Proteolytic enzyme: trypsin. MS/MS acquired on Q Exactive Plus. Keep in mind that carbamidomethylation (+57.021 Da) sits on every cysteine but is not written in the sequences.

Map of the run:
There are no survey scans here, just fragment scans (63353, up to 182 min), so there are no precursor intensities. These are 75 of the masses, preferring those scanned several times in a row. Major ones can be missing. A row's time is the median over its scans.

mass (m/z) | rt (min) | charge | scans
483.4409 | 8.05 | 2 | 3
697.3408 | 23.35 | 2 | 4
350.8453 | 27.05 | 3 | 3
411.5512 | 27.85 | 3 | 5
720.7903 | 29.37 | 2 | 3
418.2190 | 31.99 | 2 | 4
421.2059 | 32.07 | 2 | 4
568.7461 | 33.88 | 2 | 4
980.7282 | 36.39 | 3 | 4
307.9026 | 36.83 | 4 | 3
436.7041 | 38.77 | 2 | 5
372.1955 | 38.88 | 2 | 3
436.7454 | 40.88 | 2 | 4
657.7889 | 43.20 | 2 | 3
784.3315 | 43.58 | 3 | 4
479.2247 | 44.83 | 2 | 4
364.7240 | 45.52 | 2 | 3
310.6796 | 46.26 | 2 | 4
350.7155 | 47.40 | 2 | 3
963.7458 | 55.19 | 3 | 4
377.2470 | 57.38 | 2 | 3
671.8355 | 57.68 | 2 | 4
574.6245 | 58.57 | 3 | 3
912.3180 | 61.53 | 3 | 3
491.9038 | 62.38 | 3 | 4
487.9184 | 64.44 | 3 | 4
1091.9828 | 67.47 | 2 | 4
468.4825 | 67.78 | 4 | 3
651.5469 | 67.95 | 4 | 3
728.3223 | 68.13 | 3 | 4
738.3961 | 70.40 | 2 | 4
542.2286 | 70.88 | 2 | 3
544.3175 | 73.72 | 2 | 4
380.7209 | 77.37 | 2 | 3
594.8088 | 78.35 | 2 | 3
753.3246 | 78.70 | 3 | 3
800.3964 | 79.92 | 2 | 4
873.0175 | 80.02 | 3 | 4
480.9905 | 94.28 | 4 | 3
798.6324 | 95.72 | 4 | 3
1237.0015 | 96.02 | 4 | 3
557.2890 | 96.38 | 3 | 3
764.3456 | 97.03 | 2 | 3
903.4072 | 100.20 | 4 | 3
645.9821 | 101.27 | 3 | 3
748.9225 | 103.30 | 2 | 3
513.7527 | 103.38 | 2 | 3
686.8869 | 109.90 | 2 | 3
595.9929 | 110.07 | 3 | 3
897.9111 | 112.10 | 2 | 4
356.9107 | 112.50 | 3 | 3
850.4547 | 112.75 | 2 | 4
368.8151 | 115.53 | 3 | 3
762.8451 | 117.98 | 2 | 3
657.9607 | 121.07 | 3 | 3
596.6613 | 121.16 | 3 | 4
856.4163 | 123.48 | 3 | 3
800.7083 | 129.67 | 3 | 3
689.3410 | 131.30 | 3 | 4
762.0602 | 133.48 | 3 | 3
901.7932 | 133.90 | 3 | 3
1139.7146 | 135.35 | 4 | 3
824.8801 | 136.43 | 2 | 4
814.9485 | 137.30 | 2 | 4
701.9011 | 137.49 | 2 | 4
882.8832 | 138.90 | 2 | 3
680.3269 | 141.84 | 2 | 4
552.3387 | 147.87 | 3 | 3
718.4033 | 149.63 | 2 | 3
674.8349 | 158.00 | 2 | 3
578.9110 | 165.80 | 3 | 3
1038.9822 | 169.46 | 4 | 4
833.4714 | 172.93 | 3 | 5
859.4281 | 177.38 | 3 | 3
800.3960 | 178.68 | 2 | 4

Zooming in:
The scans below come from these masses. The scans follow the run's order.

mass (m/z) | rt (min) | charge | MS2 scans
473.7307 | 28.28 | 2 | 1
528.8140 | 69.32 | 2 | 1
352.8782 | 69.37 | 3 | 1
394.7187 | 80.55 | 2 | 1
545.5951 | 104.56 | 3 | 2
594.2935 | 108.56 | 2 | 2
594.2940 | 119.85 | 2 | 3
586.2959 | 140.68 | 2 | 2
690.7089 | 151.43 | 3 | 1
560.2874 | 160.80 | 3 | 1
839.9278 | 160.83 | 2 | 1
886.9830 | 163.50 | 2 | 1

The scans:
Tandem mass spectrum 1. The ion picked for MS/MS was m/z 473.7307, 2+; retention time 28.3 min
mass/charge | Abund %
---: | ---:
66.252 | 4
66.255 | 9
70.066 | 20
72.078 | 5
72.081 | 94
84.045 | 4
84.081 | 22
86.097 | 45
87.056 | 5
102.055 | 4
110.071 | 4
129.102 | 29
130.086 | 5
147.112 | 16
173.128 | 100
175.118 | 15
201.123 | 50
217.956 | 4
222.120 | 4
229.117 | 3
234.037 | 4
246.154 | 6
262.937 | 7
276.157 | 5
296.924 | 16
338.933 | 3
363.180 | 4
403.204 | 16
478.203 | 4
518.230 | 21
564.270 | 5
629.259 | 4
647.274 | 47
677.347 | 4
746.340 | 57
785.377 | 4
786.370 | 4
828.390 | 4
Assigned peaks:
| m/z | ion |
|---|---|
| 173.128 | a(2) |
| 72.081 | immonium V |
| 746.340 | y(6) |
| 201.123 | b(2) |
| 647.274 | y(5) |
| 86.097 | immonium L/I |
| 518.230 | y(4) |
| 403.204 | y(3) |
| 175.118 | y(1) |
| 87.056 | immonium N |
| 629.259 | y(5)-18 |
| 102.055 | immonium E |
| 84.045 | immonium E-18 |
| 229.117 | int VE |
Possible identities:
- SLVEDNNR (0.90)

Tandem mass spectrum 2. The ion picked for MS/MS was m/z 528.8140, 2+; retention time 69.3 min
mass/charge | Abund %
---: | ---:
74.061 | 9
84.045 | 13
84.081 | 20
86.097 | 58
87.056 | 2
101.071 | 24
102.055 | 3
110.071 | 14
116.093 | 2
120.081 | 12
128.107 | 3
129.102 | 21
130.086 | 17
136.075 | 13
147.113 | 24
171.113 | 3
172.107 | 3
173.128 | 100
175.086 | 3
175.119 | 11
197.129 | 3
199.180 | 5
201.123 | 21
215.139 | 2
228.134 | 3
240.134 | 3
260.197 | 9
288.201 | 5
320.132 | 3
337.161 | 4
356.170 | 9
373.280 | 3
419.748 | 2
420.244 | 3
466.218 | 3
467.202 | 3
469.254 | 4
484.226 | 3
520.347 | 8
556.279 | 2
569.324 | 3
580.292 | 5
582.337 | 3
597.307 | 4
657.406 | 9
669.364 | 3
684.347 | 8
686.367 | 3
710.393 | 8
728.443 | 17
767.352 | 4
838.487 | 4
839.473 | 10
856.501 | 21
Assigned peaks:
| m/z | ion |
|---|---|
| 173.128 | a(2) |
| 86.097 | immonium L/I |
| 147.113 | y(1) |
| 101.071 | immonium Q |
| 201.123 | b(2) |
| 856.501 | y(7) |
| 129.102 | y(1)-18 |
| 84.081 | immonium K-17 |
| 130.086 | y(1)-17 |
| 728.443 | y(6) |
| 110.071 | immonium H |
| 84.045 | immonium Q-17 |
| 120.081 | immonium F |
| 839.473 | y(7)-17 |
| 260.197 | y(2) |
| 657.406 | y(5) |
| 74.061 | a(1) |
| 356.170 | int AHF |
| 520.347 | y(4) |
| 684.347 | b(6) |
| 337.161 | int QAH |
| 469.254 | int AHFI |
| 228.134 | int VQ |
| 420.244 | y(7)-17(2+) |
| 373.280 | y(3) |
| 484.226 | int QAHF |
Possible identities:
- TVQAHFILK (0.99)

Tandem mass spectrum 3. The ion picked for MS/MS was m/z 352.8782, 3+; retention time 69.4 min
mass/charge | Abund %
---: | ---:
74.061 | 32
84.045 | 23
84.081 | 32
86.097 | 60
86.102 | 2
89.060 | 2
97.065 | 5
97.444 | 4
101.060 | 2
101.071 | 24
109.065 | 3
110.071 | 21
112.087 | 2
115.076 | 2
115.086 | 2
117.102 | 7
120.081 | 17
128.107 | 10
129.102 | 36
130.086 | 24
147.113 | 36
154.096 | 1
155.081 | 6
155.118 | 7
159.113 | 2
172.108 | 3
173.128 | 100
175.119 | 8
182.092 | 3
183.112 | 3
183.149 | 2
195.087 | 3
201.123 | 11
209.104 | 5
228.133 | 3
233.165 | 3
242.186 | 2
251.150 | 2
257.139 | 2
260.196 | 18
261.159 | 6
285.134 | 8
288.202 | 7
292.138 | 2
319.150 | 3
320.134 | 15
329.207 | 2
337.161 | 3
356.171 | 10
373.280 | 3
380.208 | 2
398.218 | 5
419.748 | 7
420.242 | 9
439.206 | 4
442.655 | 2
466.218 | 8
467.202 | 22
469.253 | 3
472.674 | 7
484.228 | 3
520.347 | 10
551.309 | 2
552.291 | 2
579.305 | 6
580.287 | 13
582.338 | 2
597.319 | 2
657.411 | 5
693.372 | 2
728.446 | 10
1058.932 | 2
The same neutral mass as scan 2, at another charge and at about the same time. Recurring here: that scan's b(2), y(1), y(2), y(3), y(4), y(5) and y(6).
Assigned peaks:
| m/z | ion |
|---|---|
| 173.128 | a(2) |
| 86.097 | immonium L/I |
| 129.102 | y(1)-18 |
| 147.113 | y(1) |
| 74.061 | y(1)(2+) |
| 84.081 | immonium K-17 |
| 130.086 | y(1)-17 |
| 101.071 | immonium Q |
| 84.045 | immonium Q-17 |
| 110.071 | immonium H |
| 260.196 | y(2) |
| 120.081 | immonium F |
| 201.123 | b(2) |
| 356.171 | int AHF |
| 520.347 | y(4) |
| 728.446 | y(6) |
| 420.242 | y(7)-17(2+) |
| 285.134 | int HF |
| 261.159 | int FI |
| 398.218 | int HFI |
| 209.104 | int AH |
| 657.411 | y(5) |
| 373.280 | y(3) |
| 469.253 | int AHFI |
| 337.161 | int QAH |
| 228.133 | int VQ |
| 484.228 | int QAHF |
| 233.165 | int FI-28 |
| 183.112 | b(2)-18 |
| 242.186 | y(2)-18 |
| 329.207 | y(5)(2+) |
| 257.139 | int HF-28 |
Possible identities:
- TVQAHFILK (0.99)

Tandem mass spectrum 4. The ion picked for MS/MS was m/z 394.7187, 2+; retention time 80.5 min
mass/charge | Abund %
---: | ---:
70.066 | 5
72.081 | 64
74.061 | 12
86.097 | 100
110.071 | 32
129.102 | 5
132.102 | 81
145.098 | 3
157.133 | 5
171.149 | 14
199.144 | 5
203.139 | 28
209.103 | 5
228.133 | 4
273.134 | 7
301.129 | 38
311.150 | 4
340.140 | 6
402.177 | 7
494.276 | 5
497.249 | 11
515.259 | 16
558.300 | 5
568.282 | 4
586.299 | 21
Assigned peaks:
| m/z | ion |
|---|---|
| 86.097 | immonium L/I |
| 132.102 | y(1) |
| 301.129 | b(2) |
| 110.071 | immonium H |
| 203.139 | y(2) |
| 586.299 | b(5) |
| 515.259 | b(4) |
| 74.061 | immonium T |
| 497.249 | b(4)-18 |
| 273.134 | a(2) |
| 402.177 | b(3) |
| 558.300 | a(5) |
| 568.282 | b(5)-18 |
Possible identities:
- HYTIAAL (0.98)

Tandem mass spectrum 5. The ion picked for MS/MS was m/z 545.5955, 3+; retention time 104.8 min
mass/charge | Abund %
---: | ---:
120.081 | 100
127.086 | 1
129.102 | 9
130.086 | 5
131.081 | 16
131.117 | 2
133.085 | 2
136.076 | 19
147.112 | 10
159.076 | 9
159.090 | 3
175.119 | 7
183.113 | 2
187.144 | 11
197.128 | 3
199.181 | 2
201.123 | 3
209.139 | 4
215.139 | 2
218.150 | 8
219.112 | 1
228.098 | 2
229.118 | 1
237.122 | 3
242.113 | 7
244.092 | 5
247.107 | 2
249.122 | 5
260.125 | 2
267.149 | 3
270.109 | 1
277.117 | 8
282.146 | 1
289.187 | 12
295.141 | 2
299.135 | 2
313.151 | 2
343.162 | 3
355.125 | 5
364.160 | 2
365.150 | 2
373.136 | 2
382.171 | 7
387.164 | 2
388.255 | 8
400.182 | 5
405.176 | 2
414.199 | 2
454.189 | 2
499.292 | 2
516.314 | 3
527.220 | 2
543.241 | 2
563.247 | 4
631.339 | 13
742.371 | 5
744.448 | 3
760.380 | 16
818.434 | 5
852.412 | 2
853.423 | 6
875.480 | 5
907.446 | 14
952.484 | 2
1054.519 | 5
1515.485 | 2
Assigned peaks:
| m/z | ion |
|---|---|
| 120.081 | immonium F |
| 136.076 | immonium Y |
| 760.380 | y(7) |
| 131.081 | a(2) |
| 907.446 | y(8) |
| 631.339 | y(6) |
| 289.187 | y(3) |
| 147.112 | y(1) |
| 159.076 | b(2) |
| 129.102 | y(1)-18 |
| 218.150 | y(2) |
| 277.117 | int FE |
| 388.255 | y(4) |
| 242.113 | int SAT-18 |
| 249.122 | int FE-28 |
| 355.125 | int EDQ-18 |
| 244.092 | int DQ |
| 400.182 | b(5)-18 |
| 130.086 | y(1)-17 |
| 742.371 | y(7)-18 |
| 1054.519 | y(9) |
| 563.247 | b(6)-18 |
| 343.162 | int DQV |
| 201.123 | y(2)-17 |
| 516.314 | y(5) |
| 267.149 | int FF-28 |
| 260.125 | int SAT |
| 414.199 | int DQVA |
| 373.136 | int EDQ |
| 299.135 | b(4)-18 |
| 228.098 | b(3)-18 |
| 295.141 | int FF |
| 499.292 | y(5)-17 |
Possible identities:
- SASATYFFEDQVAAK (0.99)

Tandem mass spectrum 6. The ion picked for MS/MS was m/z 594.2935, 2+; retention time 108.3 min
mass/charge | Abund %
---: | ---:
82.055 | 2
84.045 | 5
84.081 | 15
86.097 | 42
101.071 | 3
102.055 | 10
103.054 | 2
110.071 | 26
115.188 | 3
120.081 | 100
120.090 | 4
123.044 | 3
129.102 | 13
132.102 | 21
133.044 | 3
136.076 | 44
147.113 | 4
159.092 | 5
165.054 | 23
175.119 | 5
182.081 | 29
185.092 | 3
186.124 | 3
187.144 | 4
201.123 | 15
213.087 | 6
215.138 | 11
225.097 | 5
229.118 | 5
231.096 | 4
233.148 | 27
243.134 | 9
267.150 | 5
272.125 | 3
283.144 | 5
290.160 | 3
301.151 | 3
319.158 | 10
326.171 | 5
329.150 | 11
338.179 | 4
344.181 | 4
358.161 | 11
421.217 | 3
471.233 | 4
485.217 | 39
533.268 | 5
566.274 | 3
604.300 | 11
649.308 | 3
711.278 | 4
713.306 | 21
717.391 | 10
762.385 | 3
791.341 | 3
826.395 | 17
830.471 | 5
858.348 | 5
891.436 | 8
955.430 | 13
Assigned peaks:
| m/z | ion |
|---|---|
| 86.097 | immonium L/I |
| 485.217 | b(4) |
| 233.148 | y(2) |
| 110.071 | immonium H |
| 713.306 | b(6) |
| 132.102 | y(1) |
| 826.395 | b(7) |
| 955.430 | b(8) |
| 215.138 | y(2)-18 |
| 102.055 | immonium E |
| 891.436 | b(8)-64 |
| 225.097 | b(2) |
| 84.045 | immonium E-18 |
| 344.181 | y(3)-18 |
| 338.179 | b(3) |
| 649.308 | b(6)-64 |
| 421.217 | b(4)-64 |
Possible identities:
- HSLM(ox)PMLETL (0.95)

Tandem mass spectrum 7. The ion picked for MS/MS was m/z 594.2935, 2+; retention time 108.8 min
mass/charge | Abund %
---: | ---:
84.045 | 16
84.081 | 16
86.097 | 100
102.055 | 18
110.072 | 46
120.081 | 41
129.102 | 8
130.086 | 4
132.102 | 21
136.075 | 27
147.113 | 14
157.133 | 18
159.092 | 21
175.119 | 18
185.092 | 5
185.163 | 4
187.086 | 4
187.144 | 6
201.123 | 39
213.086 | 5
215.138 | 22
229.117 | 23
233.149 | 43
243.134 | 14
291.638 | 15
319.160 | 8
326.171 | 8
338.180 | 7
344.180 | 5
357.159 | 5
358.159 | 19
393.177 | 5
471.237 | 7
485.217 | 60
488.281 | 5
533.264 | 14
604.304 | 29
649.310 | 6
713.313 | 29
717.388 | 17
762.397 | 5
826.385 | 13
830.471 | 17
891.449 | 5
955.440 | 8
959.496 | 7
Same precursor as scan 6. The peaks in common include that scan's b(3), b(4), b(6), b(7), b(8), y(1) and y(2).
Assigned peaks:
| m/z | ion |
|---|---|
| 86.097 | immonium L/I |
| 485.217 | b(4) |
| 110.072 | immonium H |
| 233.149 | y(2) |
| 201.123 | int SL |
| 713.313 | b(6) |
| 215.138 | y(2)-18 |
| 132.102 | y(1) |
| 102.055 | immonium E |
| 84.045 | immonium E-18 |
| 291.638 | b(5)(2+) |
| 243.134 | int LE |
| 826.385 | b(7) |
| 955.440 | b(8) |
| 338.180 | b(3) |
| 649.310 | b(6)-64 |
| 357.159 | b(6)(2+) |
| 762.397 | b(7)-64 |
| 344.180 | y(3)-18 |
Possible identities:
- HSLM(ox)PMLETL (0.98)

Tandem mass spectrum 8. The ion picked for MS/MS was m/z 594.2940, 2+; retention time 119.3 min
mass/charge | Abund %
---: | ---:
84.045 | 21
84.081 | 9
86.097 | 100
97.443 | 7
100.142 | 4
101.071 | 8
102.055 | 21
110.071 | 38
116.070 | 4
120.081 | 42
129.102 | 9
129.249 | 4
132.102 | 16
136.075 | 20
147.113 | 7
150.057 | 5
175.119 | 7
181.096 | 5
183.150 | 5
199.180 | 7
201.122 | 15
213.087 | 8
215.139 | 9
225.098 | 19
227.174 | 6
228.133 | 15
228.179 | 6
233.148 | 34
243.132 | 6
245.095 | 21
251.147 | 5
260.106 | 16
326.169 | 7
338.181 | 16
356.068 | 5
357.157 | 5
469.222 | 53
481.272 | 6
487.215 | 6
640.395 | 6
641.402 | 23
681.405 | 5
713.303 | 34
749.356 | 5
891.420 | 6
The same precursor as scan 6, but 11 min later. A modification may sit on another residue here, which would move the fragments between the two sites. Shared peaks include scan 6's b(2), b(3), b(6), y(1) and y(2).
Assigned peaks:
| m/z | ion |
|---|---|
| 86.097 | immonium L/I |
| 469.222 | b(4) |
| 110.071 | immonium H |
| 233.148 | y(2) |
| 713.303 | b(6) |
| 245.095 | int PM(ox) |
| 102.055 | immonium E |
| 84.045 | immonium E-18 |
| 225.098 | b(2) |
| 132.102 | y(1) |
| 338.181 | b(3) |
| 201.122 | int SL |
| 215.139 | y(2)-18 |
| 243.132 | int LE |
| 357.157 | b(6)(2+) |
Possible identities:
- HSLMPM(ox)LETL (0.95)

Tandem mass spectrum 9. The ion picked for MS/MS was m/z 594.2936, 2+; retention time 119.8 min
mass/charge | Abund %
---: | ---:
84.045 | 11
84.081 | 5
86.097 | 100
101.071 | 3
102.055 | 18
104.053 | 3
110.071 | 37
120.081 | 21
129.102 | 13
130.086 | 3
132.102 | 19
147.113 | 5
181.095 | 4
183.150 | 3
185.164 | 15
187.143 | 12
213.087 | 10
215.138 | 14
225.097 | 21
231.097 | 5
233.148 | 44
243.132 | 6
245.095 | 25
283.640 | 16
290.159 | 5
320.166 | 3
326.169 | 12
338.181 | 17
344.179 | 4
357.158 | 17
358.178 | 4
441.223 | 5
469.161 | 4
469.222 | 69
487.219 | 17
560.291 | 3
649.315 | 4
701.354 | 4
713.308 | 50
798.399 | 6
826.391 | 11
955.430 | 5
The same precursor as scan 6, but 12 min later. A modification may sit on another residue here, which would move the fragments between the two sites. Shared peaks include scan 6's b(2), b(3), b(6), b(7), b(8), y(1) and y(2).
Assigned peaks:
| m/z | ion |
|---|---|
| 86.097 | immonium L/I |
| 469.222 | b(4) |
| 713.308 | b(6) |
| 233.148 | y(2) |
| 110.071 | immonium H |
| 245.095 | int PM(ox) |
| 225.097 | b(2) |
| 132.102 | y(1) |
| 102.055 | immonium E |
| 338.181 | b(3) |
| 487.219 | int PM(ox)LE |
| 357.158 | b(6)(2+) |
| 283.640 | b(5)(2+) |
| 215.138 | y(2)-18 |
| 826.391 | b(7) |
| 84.045 | immonium E-18 |
| 213.087 | int ET-18 |
| 243.132 | int LE |
| 798.399 | a(7) |
| 231.097 | int ET |
| 955.430 | b(8) |
| 441.223 | a(4) |
| 358.178 | int PM(ox)L |
| 344.179 | y(3)-18 |
| 701.354 | y(6)-18 |
| 104.053 | immonium M |
Possible identities:
- HSLMPM(ox)LETL (0.98)

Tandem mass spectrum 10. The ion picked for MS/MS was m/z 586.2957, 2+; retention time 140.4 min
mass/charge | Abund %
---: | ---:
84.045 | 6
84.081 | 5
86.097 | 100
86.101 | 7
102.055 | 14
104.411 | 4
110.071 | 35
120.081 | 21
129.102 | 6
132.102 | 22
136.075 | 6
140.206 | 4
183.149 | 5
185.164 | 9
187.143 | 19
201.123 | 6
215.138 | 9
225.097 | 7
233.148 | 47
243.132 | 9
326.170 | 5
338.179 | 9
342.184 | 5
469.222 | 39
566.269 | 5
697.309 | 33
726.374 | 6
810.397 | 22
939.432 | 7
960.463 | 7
Against scan 6, this peptide measures about 16.00 Da lighter. Recurring here: that scan's b(2), b(3), y(1) and y(2). Moved by the same mass: scan 6's b(4) to 469.222, b(6) to 697.309, b(7) to 810.397, b(8) to 939.432.
Assigned peaks:
| m/z | ion |
|---|---|
| 86.097 | immonium L/I |
| 233.148 | y(2) |
| 469.222 | b(4) |
| 110.071 | immonium H |
| 697.309 | b(6) |
| 132.102 | y(1) |
| 810.397 | b(7) |
| 102.055 | immonium E |
| 338.179 | b(3) |
| 215.138 | y(2)-18 |
| 243.132 | int LE |
| 939.432 | b(8) |
| 225.097 | b(2) |
| 84.045 | immonium E-18 |
| 201.123 | int SL |
| 342.184 | int LMP |
| 566.269 | b(5) |
Possible identities:
- HSLMPMLETL (0.99)

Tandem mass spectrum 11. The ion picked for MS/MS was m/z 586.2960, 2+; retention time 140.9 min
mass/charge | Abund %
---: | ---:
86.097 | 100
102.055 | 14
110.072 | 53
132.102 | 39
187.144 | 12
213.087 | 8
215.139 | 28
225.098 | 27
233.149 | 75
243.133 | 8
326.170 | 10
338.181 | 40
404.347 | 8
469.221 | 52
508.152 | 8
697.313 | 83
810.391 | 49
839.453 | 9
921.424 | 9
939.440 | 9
The same precursor as scan 10. Shared peaks include scan 10's b(2), b(3), b(4), b(6), b(7), b(8), y(1) and y(2).
Assigned peaks:
| m/z | ion |
|---|---|
| 86.097 | immonium L/I |
| 697.313 | b(6) |
| 233.149 | y(2) |
| 110.072 | immonium H |
| 469.221 | b(4) |
| 810.391 | b(7) |
| 338.181 | b(3) |
| 132.102 | y(1) |
| 215.139 | y(2)-18 |
| 225.098 | b(2) |
| 102.055 | immonium E |
| 939.440 | b(8) |
| 921.424 | b(8)-18 |
| 243.133 | int LE |
Possible identities:
- HSLMPMLETL (0.99)

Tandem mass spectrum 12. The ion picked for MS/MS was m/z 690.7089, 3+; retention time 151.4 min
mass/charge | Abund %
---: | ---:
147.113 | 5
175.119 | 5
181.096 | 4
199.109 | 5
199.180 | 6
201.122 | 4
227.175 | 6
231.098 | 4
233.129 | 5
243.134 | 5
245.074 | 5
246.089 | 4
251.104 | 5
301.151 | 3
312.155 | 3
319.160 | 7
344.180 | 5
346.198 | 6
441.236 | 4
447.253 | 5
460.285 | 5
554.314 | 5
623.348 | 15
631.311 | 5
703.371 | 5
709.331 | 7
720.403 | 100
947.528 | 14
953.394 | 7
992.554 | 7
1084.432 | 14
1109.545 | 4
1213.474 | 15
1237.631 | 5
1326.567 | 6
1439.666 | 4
Assigned peaks:
| m/z | ion |
|---|---|
| 720.403 | y(6) |
| 623.348 | y(5) |
| 947.528 | y(8) |
| 992.554 | b(8) |
| 1237.631 | b(10) |
| 243.134 | int LE |
| 251.104 | int YS |
| 460.285 | y(4) |
| 175.119 | y(1) |
| 703.371 | y(6)-17 |
| 246.089 | int MN |
Possible identities:
- VFKEVFLEMNIPYSVVR (0.90)

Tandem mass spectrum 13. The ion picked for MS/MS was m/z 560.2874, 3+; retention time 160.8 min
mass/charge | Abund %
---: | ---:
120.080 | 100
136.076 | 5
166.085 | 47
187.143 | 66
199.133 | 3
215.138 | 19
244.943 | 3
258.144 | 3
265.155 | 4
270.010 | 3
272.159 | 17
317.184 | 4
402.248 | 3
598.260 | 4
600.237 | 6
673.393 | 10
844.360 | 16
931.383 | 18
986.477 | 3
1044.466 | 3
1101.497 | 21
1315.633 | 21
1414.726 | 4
Assigned peaks:
| m/z | ion |
|---|---|
| 120.080 | immonium F |
| 187.143 | a(2) |
| 166.085 | y(1) |
| 1315.633 | b(12) |
| 215.138 | b(2) |
| 272.159 | b(3) |
| 265.155 | y(2) |
| 258.144 | int GIS |
Possible identities:
- TLGISPFHEFADVVF (0.90)

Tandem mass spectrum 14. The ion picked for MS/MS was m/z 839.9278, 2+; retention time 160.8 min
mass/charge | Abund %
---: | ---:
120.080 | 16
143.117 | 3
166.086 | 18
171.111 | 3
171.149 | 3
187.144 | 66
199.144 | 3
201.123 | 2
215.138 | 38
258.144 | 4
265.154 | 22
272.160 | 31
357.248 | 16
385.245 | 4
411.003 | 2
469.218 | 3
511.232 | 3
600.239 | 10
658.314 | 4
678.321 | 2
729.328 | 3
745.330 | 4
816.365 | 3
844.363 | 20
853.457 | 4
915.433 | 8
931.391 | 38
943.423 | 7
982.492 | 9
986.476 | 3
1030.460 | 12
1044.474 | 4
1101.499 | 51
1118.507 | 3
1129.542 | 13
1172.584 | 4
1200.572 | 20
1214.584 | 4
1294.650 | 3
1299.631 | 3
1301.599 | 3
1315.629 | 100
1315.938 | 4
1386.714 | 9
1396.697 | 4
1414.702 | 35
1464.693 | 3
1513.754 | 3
Same neutral mass as scan 13, at another charge and at about the same time. Recurring here: that scan's b(2), b(3), b(12), y(1) and y(2).
Assigned peaks:
| m/z | ion |
|---|---|
| 1315.629 | b(12) |
| 187.144 | a(2) |
| 215.138 | b(2) |
| 1414.702 | b(13) |
| 272.160 | b(3) |
| 265.154 | y(2) |
| 166.086 | y(1) |
| 120.080 | immonium F |
| 357.248 | a(4) |
| 982.492 | b(9) |
| 658.314 | b(12)(2+) |
| 853.457 | b(8) |
| 385.245 | b(4) |
| 1396.697 | b(13)-18 |
| 258.144 | int GIS |
| 1464.693 | y(13) |
| 143.117 | int LG-28 |
| 171.149 | int VV-28 |
| 199.144 | int VV |
| 171.111 | int LG |
| 511.232 | int PFHE |
| 469.218 | int SPFH |
| 1513.754 | b(14) |
| 201.123 | int IS |
Possible identities:
- TLGISPFHEFADVVF (0.99)

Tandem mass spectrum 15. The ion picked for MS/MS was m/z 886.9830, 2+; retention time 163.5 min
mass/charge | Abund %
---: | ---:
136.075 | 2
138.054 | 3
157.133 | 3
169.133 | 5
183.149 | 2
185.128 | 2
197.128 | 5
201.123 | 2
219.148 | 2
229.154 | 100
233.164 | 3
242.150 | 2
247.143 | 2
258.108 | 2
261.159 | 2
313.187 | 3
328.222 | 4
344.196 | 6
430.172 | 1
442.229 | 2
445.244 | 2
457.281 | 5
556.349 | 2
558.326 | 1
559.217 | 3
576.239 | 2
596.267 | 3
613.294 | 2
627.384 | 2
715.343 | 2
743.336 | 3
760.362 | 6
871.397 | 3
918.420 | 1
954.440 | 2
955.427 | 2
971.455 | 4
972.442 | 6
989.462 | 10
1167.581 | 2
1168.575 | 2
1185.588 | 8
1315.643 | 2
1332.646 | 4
Assigned peaks:
| m/z | ion |
|---|---|
| 229.154 | y(2) |
| 989.462 | b(9) |
| 1185.588 | b(11) |
| 972.442 | b(9)-17 |
| 760.362 | b(7) |
| 344.196 | int PVF |
| 197.128 | int PV |
| 169.133 | int PV-28 |
| 457.281 | int PVFI |
| 971.455 | b(9)-18 |
| 328.222 | y(3) |
| 1332.646 | b(12) |
| 871.397 | b(8)-17 |
| 743.336 | b(7)-17 |
| 233.164 | int FI-28 |
| 313.187 | b(3) |
| 157.133 | a(2) |
| 596.267 | b(6)-17 |
| 185.128 | b(2) |
| 556.349 | int PVFIV |
| 442.229 | b(4) |
| 613.294 | b(6) |
| 1168.575 | b(11)-18 iso1 |
| 219.148 | int VF-28 |
| 445.244 | int TPVF |
| 261.159 | int FI |
| 258.108 | int QE |
| 242.150 | int LQ |
| 247.143 | int VF |
| 1167.581 | b(11)-18 |
Possible identities:
- ALQEGNFQTPVFIVPL (0.99)

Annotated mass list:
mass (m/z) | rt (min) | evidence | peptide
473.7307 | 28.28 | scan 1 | SLVEDNNR
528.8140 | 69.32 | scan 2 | TVQAHFILK
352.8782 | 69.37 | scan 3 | TVQAHFILK
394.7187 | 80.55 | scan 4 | HYTIAAL
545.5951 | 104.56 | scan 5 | SASATYFFEDQVAAK
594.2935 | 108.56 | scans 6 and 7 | HSLM(ox)PMLETL
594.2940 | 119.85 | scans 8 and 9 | HSLMPM(ox)LETL
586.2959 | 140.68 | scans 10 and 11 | HSLMPMLETL
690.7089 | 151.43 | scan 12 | VFKEVFLEMNIPYSVVR
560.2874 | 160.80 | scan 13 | TLGISPFHEFADVVF
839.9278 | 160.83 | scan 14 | TLGISPFHEFADVVF
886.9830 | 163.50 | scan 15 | ALQEGNFQTPVFIVPL